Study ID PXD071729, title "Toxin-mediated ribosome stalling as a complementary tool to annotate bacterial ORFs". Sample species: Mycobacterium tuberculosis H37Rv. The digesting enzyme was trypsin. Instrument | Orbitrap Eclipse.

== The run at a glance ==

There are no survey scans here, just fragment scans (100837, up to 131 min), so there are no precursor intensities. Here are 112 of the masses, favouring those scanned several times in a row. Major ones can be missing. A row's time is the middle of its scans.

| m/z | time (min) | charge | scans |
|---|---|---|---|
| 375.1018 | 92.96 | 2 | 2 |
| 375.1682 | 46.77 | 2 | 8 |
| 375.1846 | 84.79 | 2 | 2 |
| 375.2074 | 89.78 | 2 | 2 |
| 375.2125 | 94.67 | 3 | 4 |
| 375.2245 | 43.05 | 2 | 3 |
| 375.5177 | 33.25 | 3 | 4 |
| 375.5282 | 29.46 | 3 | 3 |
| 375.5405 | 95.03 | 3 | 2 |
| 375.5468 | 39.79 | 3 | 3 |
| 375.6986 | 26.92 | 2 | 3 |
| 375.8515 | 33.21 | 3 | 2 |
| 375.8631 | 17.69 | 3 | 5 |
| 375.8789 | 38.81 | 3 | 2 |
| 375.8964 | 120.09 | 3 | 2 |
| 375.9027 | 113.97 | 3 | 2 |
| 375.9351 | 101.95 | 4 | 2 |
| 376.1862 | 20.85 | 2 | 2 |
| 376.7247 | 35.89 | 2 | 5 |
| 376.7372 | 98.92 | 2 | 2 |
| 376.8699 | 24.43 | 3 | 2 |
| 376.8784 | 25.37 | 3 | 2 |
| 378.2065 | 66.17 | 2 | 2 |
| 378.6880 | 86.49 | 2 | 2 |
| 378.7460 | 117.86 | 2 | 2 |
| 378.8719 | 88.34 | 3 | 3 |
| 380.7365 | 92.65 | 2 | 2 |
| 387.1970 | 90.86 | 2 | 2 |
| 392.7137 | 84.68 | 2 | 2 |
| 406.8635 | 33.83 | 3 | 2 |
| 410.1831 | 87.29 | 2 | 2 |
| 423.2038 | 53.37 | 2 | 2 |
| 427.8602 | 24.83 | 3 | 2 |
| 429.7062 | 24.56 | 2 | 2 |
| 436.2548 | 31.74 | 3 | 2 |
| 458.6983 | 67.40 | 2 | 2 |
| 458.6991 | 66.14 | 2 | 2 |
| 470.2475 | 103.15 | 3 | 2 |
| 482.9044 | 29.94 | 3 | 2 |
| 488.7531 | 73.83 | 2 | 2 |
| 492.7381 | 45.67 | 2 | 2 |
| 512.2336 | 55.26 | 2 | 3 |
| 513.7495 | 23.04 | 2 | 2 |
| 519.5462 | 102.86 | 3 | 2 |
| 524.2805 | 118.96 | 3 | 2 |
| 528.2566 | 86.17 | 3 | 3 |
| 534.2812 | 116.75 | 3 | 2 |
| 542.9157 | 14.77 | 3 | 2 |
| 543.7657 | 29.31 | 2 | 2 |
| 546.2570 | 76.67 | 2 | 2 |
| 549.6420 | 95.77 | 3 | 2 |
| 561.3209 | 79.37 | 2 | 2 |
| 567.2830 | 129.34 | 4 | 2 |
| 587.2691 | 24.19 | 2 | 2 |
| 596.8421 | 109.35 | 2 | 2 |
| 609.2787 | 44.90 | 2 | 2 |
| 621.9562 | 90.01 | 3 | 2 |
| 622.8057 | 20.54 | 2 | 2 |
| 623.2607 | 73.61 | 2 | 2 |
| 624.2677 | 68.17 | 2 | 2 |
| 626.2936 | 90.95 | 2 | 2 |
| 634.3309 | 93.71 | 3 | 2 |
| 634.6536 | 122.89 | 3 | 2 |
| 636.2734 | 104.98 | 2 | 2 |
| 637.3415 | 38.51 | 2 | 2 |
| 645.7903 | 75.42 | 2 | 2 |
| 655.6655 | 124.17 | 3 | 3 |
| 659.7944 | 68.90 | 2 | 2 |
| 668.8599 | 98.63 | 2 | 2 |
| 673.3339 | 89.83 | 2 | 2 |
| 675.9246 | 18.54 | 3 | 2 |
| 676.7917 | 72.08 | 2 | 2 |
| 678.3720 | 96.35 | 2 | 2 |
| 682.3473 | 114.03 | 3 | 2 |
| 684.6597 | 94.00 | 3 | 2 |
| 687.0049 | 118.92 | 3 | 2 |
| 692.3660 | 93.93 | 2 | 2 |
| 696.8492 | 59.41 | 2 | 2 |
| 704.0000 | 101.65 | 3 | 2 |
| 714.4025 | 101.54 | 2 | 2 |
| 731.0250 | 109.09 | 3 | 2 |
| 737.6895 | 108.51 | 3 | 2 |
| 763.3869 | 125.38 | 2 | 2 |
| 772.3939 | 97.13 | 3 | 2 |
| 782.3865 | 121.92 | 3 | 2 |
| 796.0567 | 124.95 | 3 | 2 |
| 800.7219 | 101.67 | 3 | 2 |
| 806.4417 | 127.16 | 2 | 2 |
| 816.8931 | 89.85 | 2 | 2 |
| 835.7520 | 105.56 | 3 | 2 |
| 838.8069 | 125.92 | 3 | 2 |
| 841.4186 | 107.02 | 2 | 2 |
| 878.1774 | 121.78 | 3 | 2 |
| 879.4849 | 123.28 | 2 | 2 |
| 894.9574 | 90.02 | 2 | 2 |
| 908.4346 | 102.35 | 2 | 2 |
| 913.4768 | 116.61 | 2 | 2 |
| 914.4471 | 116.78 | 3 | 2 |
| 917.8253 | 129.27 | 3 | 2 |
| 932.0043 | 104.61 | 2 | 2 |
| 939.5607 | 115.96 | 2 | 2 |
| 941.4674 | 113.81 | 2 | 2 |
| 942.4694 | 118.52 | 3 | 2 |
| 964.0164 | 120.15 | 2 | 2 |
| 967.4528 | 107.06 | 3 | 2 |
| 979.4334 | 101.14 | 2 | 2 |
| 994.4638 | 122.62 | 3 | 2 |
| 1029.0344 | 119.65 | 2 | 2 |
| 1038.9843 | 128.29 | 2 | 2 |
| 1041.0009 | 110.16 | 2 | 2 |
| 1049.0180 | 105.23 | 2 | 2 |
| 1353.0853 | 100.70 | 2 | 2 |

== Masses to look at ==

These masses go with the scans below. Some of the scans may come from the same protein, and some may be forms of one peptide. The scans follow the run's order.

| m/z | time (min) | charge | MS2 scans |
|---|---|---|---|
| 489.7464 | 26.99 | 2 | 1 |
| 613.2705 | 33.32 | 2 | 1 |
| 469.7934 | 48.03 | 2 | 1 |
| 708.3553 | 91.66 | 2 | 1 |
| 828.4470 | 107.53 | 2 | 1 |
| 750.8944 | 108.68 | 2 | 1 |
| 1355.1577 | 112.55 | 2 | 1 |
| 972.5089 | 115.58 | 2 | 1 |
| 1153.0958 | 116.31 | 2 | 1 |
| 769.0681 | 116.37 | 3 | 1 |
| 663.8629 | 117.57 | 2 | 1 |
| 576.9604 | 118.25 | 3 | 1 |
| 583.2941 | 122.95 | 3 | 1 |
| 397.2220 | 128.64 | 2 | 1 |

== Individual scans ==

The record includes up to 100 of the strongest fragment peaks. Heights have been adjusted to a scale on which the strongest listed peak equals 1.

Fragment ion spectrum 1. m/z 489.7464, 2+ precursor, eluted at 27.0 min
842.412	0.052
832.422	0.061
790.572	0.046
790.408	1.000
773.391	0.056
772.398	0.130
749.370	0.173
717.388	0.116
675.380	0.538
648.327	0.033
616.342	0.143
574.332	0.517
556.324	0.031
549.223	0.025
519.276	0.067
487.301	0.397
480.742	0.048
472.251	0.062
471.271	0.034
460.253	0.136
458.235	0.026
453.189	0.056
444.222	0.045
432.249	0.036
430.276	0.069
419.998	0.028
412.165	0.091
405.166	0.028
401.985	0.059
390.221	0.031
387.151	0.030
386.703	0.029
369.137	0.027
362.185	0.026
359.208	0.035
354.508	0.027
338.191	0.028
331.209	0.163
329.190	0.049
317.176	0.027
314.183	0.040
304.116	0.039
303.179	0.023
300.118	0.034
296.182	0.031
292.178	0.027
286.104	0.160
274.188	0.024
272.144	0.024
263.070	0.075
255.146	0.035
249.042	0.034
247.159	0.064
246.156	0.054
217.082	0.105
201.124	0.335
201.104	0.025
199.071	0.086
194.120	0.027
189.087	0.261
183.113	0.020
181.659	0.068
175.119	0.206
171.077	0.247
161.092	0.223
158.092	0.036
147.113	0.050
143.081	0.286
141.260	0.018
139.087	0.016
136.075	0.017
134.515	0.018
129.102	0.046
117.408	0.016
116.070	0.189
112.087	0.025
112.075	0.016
Possible sequences:
#1 STDTSGVGVR	99%
Source protein: 3-ketosteroid-9-alpha-monooxygenase, oxygenase component (kshA, P71875)
Peak assignments: 175.119: y1, 274.188: y2, 331.209: y3, 430.276: y4, 487.301: y5, 574.332: y6, 675.380: y7, 338.191: y7++, 790.408: y8, 189.087: b2, 304.116: b3, 405.166: b4, 549.223: b6, 158.092: y1-NH3, 314.183: y3-NH3, 556.324: y6-H2O, 329.190: y7-H2O++, 772.398: y8-H2O, 773.391: y8-NH3, 386.703: y8-H2O++, 171.077: b2-H2O, 286.104: b3-H2O, 387.151: b4-H2O, 161.092: a2, 480.742: parent-H2O++, 199.071: int TD-H2O, 217.082: int TD, 112.087: imm. R-NH3
Probable second peptide in the scan: M[Oxidation]DTGVTSPR, charge 2, m/z 490.23; its peaks: 263.070: b2, 359.208: y3, 460.253: y4, 616.342: y6, 717.388: y7, 832.422: y8

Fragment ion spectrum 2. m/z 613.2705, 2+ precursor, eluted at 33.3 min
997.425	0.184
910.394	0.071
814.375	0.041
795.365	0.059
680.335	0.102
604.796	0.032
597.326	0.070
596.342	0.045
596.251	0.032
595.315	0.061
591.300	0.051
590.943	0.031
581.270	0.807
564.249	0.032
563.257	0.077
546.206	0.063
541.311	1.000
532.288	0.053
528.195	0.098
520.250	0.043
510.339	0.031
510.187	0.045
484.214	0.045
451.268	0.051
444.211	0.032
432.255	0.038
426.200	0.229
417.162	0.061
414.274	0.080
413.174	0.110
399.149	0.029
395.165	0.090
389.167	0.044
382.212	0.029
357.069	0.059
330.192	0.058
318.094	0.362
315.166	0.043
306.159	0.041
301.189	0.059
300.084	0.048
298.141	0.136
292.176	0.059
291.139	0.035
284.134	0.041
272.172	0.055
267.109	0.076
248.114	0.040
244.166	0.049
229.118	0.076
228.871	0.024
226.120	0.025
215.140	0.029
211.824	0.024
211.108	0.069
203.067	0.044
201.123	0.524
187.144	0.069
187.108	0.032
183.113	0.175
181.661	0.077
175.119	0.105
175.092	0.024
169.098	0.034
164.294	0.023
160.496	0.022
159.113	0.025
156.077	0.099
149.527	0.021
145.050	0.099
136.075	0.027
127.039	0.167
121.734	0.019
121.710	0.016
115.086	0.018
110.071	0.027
Possible sequences:
#1 EVSDDVPAEQH	99%
Source protein: 3-ketosteroid-9-alpha-monooxygenase, oxygenase component (kshA, P71875)
Peak assignments: 156.077: y1, 284.134: y2, 413.174: y3, 484.214: y4, 581.270: y5, 291.139: y5++, 680.335: y6, 795.365: y7, 910.394: y8, 997.425: y9, 229.118: b2, 546.206: b5, 267.109: y2-NH3, 395.165: y3-H2O, 563.257: y5-H2O, 564.249: y5-NH3, 211.108: b2-H2O, 298.141: b3-H2O, 528.195: b5-H2O, 201.123: a2, 159.113: int VS-CO, 169.098: int PA, 187.108: int VS, 203.067: int SD, 300.084: int SDD-H2O, 318.094: int SDD, 417.162: int VSDD, 426.200: int PAEQ, 110.071: imm. H

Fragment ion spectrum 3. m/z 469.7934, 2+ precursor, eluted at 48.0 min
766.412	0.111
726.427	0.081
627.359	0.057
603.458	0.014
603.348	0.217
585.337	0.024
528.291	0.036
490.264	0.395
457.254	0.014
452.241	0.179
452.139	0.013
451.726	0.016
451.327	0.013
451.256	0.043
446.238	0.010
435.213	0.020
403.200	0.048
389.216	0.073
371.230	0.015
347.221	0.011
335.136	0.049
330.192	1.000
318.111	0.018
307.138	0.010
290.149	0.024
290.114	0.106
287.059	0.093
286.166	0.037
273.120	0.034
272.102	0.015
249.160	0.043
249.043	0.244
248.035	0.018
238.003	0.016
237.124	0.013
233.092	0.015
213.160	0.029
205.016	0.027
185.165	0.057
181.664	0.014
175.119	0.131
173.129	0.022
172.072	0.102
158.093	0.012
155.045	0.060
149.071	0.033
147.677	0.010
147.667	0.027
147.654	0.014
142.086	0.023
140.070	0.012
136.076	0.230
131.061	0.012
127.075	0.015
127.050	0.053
Possible sequences:
#1 VLVVAQGPR	90%
Source protein: Acylphosphatase (acyP, P9WQC9)
Peak assignments: 175.119: y1, 457.254: y4, 528.291: y5, 627.359: y6, 726.427: y7, 213.160: b2, 158.093: y1-NH3, 185.165: a2
Probable second peptide in the scan: GNYLTVDR, charge 2, m/z 469.24; its peaks: 172.072: b2, 290.149: y2, 335.136: b3, 389.216: y3, 490.264: y4, 603.348: y5, 766.412: y6

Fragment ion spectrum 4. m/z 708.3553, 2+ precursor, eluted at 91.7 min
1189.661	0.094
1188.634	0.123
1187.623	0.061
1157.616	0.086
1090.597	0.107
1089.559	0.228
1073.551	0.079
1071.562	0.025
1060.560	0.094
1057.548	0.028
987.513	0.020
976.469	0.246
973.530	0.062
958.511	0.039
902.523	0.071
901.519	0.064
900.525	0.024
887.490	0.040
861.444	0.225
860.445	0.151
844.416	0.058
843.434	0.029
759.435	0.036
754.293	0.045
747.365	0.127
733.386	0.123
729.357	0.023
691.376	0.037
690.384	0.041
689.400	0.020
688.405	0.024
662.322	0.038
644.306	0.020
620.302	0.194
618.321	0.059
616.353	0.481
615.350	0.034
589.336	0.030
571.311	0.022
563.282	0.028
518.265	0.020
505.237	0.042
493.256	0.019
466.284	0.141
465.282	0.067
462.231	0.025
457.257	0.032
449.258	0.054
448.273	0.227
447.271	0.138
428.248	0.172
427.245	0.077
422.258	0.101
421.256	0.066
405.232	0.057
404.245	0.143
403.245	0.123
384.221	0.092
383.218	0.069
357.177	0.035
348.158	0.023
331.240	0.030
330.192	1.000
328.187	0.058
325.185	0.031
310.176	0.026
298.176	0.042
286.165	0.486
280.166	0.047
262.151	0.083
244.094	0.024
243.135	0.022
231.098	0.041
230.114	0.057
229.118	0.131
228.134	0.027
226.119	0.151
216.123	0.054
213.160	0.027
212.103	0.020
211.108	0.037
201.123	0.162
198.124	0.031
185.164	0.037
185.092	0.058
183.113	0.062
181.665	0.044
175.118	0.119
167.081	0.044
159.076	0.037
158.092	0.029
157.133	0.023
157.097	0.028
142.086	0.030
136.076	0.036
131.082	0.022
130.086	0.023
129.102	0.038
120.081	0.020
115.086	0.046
Possible sequences:
#1 EEPSLIEINSER	90%
Source protein: Small ribosomal subunit protein bS16 (rpsP, P9WH53)
Peak assignments: 175.118: y1, 505.237: y4, 618.321: y5, 747.365: y6, 860.445: y7, 973.530: y8, 1060.560: y9, 1157.616: y10, 158.092: y1-NH3, 729.357: y6-H2O, 231.098: a2
Probable second peptide in the scan: EVVLDQLGTAESR, charge 2, m/z 708.87; its peaks: 229.118: b2, 262.151: y2, 328.187: b3, 462.231: y4, 563.282: y5, 620.302: y6, 733.386: y7, 861.444: y8, 976.469: y9, 1089.559: y10

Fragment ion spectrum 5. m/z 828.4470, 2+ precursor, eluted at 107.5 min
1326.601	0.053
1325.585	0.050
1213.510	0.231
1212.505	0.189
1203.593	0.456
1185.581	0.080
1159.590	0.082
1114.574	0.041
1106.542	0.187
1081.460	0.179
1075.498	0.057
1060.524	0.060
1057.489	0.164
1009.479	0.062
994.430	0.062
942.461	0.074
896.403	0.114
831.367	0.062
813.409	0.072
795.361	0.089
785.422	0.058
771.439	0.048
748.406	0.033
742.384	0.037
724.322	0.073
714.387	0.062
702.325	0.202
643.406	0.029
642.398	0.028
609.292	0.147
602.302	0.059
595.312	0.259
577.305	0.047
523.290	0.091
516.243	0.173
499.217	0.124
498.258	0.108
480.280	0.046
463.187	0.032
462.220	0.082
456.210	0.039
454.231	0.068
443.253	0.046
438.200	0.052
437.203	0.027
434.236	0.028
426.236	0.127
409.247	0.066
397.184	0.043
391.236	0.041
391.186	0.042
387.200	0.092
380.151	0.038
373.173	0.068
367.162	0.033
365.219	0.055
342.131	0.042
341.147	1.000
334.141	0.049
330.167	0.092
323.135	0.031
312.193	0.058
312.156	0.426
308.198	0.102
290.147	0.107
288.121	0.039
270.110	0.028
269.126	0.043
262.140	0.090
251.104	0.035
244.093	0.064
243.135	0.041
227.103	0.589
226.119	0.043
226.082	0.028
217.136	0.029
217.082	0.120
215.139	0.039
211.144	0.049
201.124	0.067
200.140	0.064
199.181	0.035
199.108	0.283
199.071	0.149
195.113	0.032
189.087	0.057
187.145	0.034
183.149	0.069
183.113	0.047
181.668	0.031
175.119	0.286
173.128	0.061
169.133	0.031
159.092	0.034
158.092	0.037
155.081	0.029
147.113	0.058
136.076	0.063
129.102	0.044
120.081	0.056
Possible sequences:
#1 TVIEVEVDEIGPSLR	85%
#2 anything else	15%
Source protein: Single-stranded DNA-binding protein (ssb, P9WGD5)
Peak assignments: 175.119: y1, 642.398: y6, 771.439: y7, 1114.574: y10, 201.124: b2, 443.253: b4, 158.092: y1-NH3, 183.113: b2-H2O, 173.128: a2
Probable second peptide in the scan: DTLIMSYEWPEDR, charge 2, m/z 827.88; its peaks: 217.082: b2, 290.147: y2, 330.167: b3, 516.243: y4, 702.325: y5, 831.367: y6, 994.430: y7, 1081.460: y8, 1212.505: y9, 1325.585: y10

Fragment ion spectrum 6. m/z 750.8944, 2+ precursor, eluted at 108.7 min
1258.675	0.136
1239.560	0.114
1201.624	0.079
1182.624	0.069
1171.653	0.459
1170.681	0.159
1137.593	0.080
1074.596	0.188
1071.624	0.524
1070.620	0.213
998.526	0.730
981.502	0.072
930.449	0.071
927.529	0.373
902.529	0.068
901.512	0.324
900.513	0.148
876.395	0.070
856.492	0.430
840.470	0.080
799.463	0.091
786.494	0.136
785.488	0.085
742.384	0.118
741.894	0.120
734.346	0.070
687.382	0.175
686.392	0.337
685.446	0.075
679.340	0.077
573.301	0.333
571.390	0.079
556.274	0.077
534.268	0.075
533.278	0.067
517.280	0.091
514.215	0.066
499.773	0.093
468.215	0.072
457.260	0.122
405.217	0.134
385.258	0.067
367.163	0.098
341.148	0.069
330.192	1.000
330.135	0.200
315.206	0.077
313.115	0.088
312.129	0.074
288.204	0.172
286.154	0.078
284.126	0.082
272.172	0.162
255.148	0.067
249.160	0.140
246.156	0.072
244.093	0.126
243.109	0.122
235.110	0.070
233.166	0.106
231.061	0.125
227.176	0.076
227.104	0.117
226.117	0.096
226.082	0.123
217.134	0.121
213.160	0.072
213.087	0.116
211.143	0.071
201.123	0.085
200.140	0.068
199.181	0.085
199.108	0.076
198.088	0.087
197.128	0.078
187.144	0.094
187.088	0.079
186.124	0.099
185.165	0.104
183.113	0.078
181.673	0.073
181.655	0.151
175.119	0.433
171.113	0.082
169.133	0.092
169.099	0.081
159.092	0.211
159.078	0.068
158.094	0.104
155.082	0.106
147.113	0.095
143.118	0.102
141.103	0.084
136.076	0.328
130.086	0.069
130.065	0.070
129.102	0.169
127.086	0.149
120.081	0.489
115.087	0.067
Possible sequences:
#1 QNSPFAGILPEATR	98%
Source protein: Possible transcriptional regulatory protein (Rv0744c, O53807)
Peak assignments: 175.119: y1, 573.301: y5, 686.392: y6, 799.463: y7, 856.492: y8, 927.529: y9, 1074.596: y10, 1171.653: y11, 1258.675: y12, 243.109: b2, 158.094: y1-NH3, 556.274: y5-NH3, 226.082: b2-NH3, 312.129: b3-H2O, 313.115: b3-NH3, 741.894: parent-H2O++, 742.384: parent-NH3++, 120.081: imm. F
Probable second peptide in the scan: DDVVGIDSSIILPR, charge 2, m/z 749.91; its peaks: 231.061: b2, 272.172: y2, 385.258: y3, 785.488: y7, 900.513: y8, 1070.620: y10

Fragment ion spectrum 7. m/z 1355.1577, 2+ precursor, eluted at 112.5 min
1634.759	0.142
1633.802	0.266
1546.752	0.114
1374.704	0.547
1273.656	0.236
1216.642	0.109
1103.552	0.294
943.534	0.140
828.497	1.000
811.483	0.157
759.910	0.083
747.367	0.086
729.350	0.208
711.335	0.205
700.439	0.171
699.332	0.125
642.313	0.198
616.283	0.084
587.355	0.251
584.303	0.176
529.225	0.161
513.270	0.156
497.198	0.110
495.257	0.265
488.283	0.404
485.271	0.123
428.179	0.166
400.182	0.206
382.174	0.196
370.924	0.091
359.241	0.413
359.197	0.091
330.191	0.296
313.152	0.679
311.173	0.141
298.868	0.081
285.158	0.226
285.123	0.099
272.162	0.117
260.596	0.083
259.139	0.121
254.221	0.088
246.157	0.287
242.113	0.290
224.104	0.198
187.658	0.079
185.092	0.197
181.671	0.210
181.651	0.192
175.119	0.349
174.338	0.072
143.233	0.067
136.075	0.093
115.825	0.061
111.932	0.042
Possible sequences:
#1 ITDPSGASLAYSGDTGIC[Carbamidomethyl]DQLVELAR	99%
Source protein: Uncharacterized protein Rv1339 (Rv1339, P9WGC1)
Peak assignments: 175.119: y1, 246.157: y2, 359.241: y3, 488.283: y4, 587.355: y5, 700.439: y6, 828.497: y7, 943.534: y8, 1103.552: y9, 1216.642: y10, 1273.656: y11, 1374.704: y12, 1546.752: y14, 1633.802: y15, 642.313: b7, 729.350: b8, 811.483: y7-NH3, 711.335: b8-H2O, 185.092: int PS, 224.104: int PSG-H2O, 242.113: int PSG, 272.162: int ASL, 313.152: int PSGA, 400.182: int PSGAS, 513.270: int PSGASL, 136.075: imm. Y

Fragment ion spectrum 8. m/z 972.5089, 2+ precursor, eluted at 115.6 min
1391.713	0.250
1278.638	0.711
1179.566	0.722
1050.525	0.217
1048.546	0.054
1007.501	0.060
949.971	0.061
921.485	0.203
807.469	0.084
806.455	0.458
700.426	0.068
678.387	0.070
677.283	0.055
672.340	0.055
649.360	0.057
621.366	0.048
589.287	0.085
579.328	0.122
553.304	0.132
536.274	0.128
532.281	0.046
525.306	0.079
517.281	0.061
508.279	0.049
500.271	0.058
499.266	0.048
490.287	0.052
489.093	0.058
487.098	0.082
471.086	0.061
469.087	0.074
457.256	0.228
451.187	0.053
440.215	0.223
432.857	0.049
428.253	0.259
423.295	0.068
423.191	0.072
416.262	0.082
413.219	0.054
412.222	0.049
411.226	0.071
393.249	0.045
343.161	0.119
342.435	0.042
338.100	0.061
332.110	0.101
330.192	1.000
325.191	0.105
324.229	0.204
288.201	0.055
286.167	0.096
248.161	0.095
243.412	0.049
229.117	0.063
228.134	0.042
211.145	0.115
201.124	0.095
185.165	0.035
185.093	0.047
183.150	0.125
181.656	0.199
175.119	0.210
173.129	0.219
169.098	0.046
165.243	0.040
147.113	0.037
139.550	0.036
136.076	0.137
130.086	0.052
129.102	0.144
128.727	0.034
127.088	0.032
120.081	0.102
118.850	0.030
Possible sequences:
#1 IDNPLLVEEDGAVYQLR	99%
Source protein: 3-ketosteroid-9-alpha-monooxygenase, oxygenase component (kshA, P71875)
Peak assignments: 175.119: y1, 288.201: y2, 416.262: y3, 579.328: y4, 678.387: y5, 806.455: y7, 921.485: y8, 1050.525: y9, 1179.566: y10, 1278.638: y11, 1391.713: y12, 229.117: b2, 343.161: b3, 440.215: b4, 553.304: b5, 423.191: b4-NH3, 536.274: b5-NH3, 649.360: b6-NH3, 201.124: a2, 412.222: a4, 525.306: a5, 183.150: int PL-CO, 211.145: int PL, 228.134: int GAV, 324.229: int PLL, 423.295: int PLLV, 136.076: imm. Y

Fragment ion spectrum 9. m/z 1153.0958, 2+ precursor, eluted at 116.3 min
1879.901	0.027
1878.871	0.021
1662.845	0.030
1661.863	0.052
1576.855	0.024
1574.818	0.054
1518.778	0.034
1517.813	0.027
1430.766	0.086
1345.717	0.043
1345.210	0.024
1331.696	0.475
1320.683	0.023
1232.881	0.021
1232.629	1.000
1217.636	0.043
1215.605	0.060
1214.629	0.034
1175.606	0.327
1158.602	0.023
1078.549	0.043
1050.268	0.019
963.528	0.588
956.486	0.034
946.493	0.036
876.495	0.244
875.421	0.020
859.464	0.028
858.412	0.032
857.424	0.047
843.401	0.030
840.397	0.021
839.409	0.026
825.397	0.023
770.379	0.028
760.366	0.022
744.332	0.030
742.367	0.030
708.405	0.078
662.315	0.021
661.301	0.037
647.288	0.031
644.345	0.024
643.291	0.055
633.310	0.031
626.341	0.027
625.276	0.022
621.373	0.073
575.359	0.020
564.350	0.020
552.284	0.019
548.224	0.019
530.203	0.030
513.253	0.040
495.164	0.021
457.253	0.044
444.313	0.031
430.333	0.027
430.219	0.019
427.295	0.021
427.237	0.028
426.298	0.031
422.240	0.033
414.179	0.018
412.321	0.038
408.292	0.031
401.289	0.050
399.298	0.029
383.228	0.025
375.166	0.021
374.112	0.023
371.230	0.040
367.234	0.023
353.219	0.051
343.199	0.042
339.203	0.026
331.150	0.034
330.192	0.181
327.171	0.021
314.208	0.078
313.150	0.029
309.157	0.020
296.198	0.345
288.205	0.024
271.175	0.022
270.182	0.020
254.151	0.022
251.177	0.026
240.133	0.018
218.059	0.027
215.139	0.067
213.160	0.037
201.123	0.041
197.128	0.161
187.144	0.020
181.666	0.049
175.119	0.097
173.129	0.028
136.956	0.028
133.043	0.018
Possible sequences:
#1 ITVLGC[Carbamidomethyl]SGSVVGPDSPASGYLLR	99%
Source protein: Uncharacterized protein Rv1339 (Rv1339, P9WGC1)
Peak assignments: 175.119: y1, 288.205: y2, 401.289: y3, 564.350: y4, 621.373: y5, 708.405: y6, 876.495: y8, 963.528: y9, 1078.549: y10, 1175.606: y11, 1232.629: y12, 1331.696: y13, 1430.766: y14, 1517.813: y15, 1574.818: y16, 1661.863: y17, 215.139: b2, 314.208: b3, 427.295: b4, 644.345: b6, 271.175: y2-NH3, 859.464: y8-NH3, 946.493: y9-NH3, 1214.629: y12-H2O, 1215.605: y12-NH3, 197.128: b2-H2O, 296.198: b3-H2O, 626.341: b6-H2O, 857.424: b9-H2O, 956.486: b10-H2O, 187.144: a2, 399.298: a4, 173.129: int TV-CO, 201.123: int TV, 213.160: int VL, 218.059: int GC[Carbamidomethyl], 254.151: int VGP, 270.182: int VLG, 313.150: int PASG, 343.199: int GSVV, 353.219: int VVGP, 371.230: int TVLG, 133.043: imm. C(cam)

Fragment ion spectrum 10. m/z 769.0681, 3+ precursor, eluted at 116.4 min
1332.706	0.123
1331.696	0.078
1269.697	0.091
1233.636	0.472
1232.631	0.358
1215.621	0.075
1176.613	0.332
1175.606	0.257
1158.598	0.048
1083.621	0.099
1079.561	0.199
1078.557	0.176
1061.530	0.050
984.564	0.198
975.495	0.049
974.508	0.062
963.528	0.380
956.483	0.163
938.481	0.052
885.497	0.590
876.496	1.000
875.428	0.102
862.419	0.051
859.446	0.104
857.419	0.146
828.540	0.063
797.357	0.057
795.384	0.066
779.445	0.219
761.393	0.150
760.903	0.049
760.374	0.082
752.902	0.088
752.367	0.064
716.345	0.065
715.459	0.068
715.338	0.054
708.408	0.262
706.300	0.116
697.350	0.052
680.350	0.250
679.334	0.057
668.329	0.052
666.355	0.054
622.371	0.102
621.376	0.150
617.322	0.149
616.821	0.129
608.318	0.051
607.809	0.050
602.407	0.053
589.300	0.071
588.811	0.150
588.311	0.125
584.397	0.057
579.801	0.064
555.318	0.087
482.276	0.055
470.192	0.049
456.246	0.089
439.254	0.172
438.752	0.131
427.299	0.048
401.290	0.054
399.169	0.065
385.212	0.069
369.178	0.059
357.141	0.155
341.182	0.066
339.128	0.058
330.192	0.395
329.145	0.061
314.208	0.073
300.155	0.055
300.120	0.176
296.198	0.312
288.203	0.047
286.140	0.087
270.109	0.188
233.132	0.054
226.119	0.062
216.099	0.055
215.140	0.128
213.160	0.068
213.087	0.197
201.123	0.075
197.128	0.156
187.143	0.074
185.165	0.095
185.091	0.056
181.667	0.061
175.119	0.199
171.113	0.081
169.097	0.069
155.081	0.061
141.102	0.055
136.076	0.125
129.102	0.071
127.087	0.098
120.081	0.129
Same neutral mass as scan 9, at another charge and at about the same time. Recurring here: that scan's y5, y6, y8, y9, y10, y11, y12 and y13.
Possible sequences:
#1 ITVLGC[Carbamidomethyl]SGSVVGPDSPASGYLLR	99%
Source protein: Uncharacterized protein Rv1339 (Rv1339, P9WGC1)
Peak assignments: 175.119: y1, 288.203: y2, 401.290: y3, 621.376: y5, 708.408: y6, 779.445: y7, 876.496: y8, 438.752: y8++, 963.528: y9, 482.276: y9++, 1078.557: y10, 1175.606: y11, 588.311: y11++, 1232.631: y12, 616.821: y12++, 1331.696: y13, 666.355: y13++, 215.140: b2, 314.208: b3, 427.299: b4, 875.428: b9, 974.508: b10, 1061.530: y10-NH3, 1158.598: y11-NH3, 579.801: y11-NH3++, 1215.621: y12-NH3, 607.809: y12-H2O++, 197.128: b2-H2O, 296.198: b3-H2O, 857.419: b9-H2O, 956.483: b10-H2O, 187.143: a2, 127.087: int GP-CO, 141.102: int PA-CO, 155.081: int GP, 169.097: int PA, 185.091: int SP, 185.165: int VL-CO, 201.123: int TV, 213.087: int PD, 213.160: int VL, 216.099: int ASG, 270.109: int GPD, 300.120: int PDS, 357.141: int GPDS, 369.178: int VGPD, 589.300: int PASGYL, 136.076: imm. Y, 588.811: y11++ M+1, 617.322: y12++ M+1, 1079.561: y10 M+1, 1176.613: y11 M+1, 1233.636: y12 M+1, 1332.706: y13 M+1
Probable second peptide in the scan: AVVGEVVPVSAAVWR, charge 2, m/z 769.94; its peaks: 171.113: b2, 456.246: b5, 555.318: b6, 885.497: y8, 984.564: y9, 1269.697: y12

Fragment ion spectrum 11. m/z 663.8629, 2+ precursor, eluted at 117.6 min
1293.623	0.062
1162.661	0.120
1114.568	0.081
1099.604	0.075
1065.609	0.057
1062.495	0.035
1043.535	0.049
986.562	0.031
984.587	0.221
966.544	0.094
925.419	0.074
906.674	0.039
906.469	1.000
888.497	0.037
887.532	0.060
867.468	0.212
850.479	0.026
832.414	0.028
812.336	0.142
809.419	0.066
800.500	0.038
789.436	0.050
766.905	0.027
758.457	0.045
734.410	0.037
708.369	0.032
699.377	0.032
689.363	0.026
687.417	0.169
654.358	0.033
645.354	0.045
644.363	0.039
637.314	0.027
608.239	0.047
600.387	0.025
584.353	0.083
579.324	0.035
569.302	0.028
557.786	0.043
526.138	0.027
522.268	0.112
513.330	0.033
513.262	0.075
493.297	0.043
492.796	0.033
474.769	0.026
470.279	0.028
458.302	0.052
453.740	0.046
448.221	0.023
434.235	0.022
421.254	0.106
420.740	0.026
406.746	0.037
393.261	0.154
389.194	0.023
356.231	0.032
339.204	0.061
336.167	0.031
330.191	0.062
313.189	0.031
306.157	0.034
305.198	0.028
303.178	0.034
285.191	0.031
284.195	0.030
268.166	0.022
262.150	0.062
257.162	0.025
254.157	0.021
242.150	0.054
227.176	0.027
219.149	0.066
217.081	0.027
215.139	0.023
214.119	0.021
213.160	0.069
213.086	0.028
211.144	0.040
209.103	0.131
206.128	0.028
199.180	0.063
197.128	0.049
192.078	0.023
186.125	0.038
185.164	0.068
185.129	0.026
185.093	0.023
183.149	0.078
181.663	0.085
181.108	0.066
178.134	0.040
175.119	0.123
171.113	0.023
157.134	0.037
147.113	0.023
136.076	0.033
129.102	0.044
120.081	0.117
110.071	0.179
Possible sequences:
#1 LVAHPTESFGLR	99%
Source protein: Uncharacterized protein Rv1339 (Rv1339, P9WGC1)
Peak assignments: 175.119: y1, 579.324: y5, 708.369: y6, 809.419: y7, 906.469: y8, 453.740: y8++, 1043.535: y9, 522.268: y9++, 1114.568: y10, 557.786: y10++, 213.160: b2, 284.195: b3, 421.254: b4, 513.262: y9-H2O++, 185.164: a2, 393.261: a4, 306.157: int AHP, 336.167: int HPT, 110.071: imm. H, 120.081: imm. F
Probable second peptide in the scan: LAPIQPAHPVVPADAPGALR, charge 3, m/z 664.05; its peaks: 185.129: b2, 584.353: y6, 699.377: y7, 867.468: y9, 966.544: y10, 1065.609: y11, 1162.661: y12

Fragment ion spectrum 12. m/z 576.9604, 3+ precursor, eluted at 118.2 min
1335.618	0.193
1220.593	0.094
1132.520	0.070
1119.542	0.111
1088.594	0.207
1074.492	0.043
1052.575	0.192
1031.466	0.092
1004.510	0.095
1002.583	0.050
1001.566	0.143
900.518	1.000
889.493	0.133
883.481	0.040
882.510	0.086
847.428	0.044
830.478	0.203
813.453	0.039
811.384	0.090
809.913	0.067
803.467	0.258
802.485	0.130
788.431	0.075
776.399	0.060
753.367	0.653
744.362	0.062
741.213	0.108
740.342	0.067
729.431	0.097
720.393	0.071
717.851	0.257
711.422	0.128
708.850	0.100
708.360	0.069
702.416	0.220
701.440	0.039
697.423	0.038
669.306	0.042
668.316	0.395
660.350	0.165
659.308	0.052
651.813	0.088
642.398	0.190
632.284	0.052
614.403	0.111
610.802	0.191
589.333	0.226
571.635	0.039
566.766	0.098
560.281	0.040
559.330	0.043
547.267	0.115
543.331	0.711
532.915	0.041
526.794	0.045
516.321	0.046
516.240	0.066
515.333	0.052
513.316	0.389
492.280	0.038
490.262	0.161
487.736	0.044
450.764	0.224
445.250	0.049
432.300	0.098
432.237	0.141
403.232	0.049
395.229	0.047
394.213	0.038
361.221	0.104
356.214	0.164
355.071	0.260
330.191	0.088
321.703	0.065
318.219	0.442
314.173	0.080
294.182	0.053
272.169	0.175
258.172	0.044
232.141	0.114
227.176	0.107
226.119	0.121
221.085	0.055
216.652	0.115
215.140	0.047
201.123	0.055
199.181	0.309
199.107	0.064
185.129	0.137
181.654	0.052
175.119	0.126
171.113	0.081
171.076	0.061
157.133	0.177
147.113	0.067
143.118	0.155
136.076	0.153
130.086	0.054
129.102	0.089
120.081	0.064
Possible sequences:
#1 ALELGLTGYAANHADGR	90%
Source protein: Acylphosphatase (acyP, P9WQC9)
Peak assignments: 175.119: y1, 232.141: y2, 669.306: y6, 740.342: y7, 811.384: y8, 1031.466: y10, 516.240: y10++, 1132.520: y11, 566.766: y11++, 651.813: y13++, 708.360: y14++, 185.129: b2, 314.173: b3, 157.133: a2, 136.076: imm. Y

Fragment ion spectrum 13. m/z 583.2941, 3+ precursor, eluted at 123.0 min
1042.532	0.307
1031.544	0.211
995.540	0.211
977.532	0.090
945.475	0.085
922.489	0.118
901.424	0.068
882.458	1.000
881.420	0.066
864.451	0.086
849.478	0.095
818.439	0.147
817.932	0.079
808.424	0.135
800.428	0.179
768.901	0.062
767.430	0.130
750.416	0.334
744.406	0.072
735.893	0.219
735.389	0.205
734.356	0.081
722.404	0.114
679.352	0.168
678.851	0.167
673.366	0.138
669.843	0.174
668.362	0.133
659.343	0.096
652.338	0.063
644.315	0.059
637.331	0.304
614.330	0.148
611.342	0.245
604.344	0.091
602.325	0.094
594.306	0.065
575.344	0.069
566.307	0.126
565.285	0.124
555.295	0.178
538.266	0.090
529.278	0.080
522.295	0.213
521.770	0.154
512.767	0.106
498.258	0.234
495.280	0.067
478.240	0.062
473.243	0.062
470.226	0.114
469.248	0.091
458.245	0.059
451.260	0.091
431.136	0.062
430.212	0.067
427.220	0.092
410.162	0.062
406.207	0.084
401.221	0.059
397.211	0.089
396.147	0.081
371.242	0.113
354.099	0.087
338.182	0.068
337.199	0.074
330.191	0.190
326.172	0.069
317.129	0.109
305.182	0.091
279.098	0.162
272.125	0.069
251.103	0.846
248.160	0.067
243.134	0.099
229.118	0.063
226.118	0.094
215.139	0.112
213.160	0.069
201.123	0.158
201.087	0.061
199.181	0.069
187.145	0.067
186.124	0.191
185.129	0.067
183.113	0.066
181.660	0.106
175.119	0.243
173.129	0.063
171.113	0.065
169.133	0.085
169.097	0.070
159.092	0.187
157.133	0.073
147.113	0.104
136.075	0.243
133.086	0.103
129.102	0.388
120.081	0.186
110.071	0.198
Possible sequences:
#1 DYLEGKPHGVEAFGTK	99%
Source protein: 3-ketosteroid-9-alpha-monooxygenase, oxygenase component (kshA, P71875)
Peak assignments: 147.113: y1, 248.160: y2, 305.182: y3, 652.338: y6, 808.424: y8, 945.475: y9, 473.243: y9++, 1042.532: y10, 521.770: y10++, 614.330: y12++, 678.851: y13++, 735.389: y14++, 279.098: b2, 129.102: y1-H2O, 512.767: y10-H2O++, 669.843: y13-H2O++, 251.103: a2, 110.071: imm. H, 120.081: imm. F, 136.075: imm. Y, 679.352: y13++ M+1, 735.893: y14++ M+1

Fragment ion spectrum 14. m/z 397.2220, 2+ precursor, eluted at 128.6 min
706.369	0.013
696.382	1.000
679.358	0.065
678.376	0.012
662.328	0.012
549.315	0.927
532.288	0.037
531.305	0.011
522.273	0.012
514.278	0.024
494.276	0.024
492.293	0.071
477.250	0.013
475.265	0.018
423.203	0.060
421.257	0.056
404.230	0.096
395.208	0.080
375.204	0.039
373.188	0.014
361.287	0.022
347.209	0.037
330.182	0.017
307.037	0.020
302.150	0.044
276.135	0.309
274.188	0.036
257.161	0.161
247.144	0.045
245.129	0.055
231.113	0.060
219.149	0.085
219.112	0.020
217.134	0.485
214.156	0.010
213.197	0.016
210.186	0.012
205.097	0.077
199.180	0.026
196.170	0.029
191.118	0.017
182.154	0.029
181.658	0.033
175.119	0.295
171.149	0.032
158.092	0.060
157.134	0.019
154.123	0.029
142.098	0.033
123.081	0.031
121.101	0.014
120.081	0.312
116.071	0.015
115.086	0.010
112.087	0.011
Possible sequences:
#1 MLGAVFR	45%
#2 anything else	55%
Source protein: Uncharacterized protein (ERS007703_01284, A0A0U0SBB3), if the peptide is right
Peak assignments: 175.119: y1, 421.257: y3, 492.293: y4, 549.315: y5, 245.129: b2, 302.150: b3, 373.188: b4, 158.092: y1-NH3, 404.230: y3-NH3, 475.265: y4-NH3, 532.288: y5-NH3, 217.134: a2, 219.149: int VF-CO, 247.144: int VF, 375.204: int GAVF, 112.087: imm. R-NH3, 120.081: imm. F

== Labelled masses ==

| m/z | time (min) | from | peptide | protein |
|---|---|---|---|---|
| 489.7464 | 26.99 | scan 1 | STDTSGVGVR | kshA |
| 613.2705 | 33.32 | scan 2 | EVSDDVPAEQH | kshA |
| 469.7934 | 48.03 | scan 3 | VLVVAQGPR | acyP |
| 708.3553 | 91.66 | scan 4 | EEPSLIEINSER | rpsP |
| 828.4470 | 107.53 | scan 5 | TVIEVEVDEIGPSLR | ssb |
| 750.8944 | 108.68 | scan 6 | QNSPFAGILPEATR | Possible transcriptional regulatory protein (O53807) |
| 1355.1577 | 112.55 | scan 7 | ITDPSGASLAYSGDTGIC[Carbamidomethyl]DQLVELAR | Rv1339 |
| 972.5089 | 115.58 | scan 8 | IDNPLLVEEDGAVYQLR | kshA |
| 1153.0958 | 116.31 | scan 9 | ITVLGC[Carbamidomethyl]SGSVVGPDSPASGYLLR | Rv1339 |
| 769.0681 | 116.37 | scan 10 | ITVLGC[Carbamidomethyl]SGSVVGPDSPASGYLLR | Rv1339 |
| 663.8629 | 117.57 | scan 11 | LVAHPTESFGLR | Rv1339 |
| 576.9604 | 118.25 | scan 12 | ALELGLTGYAANHADGR | acyP |
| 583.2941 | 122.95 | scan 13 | DYLEGKPHGVEAFGTK | kshA |
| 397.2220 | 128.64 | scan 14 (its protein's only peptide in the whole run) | MLGAVFR (only a guess) | Uncharacterized protein (A0A0U0SBB3), if the peptide is right (rests on one peptide) |

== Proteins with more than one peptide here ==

- Scans 1, 2, 8 and 13: 4 peptides of 3-ketosteroid-9-alpha-monooxygenase, oxygenase component (kshA, P71875). These scans cover residues 2-11, 34-49, 314-330 and 376-386 of its 386 residues.
- Scans 3 and 12: 2 peptides of Acylphosphatase (acyP, P9WQC9). These scans cover residues 29-54 of its 93 residues.
- Scans 7, 9, 10 and 11: 3 peptides of Uncharacterized protein Rv1339 (Rv1339, P9WGC1). These scans cover residues 20-42 and 155-192 of its 273 residues.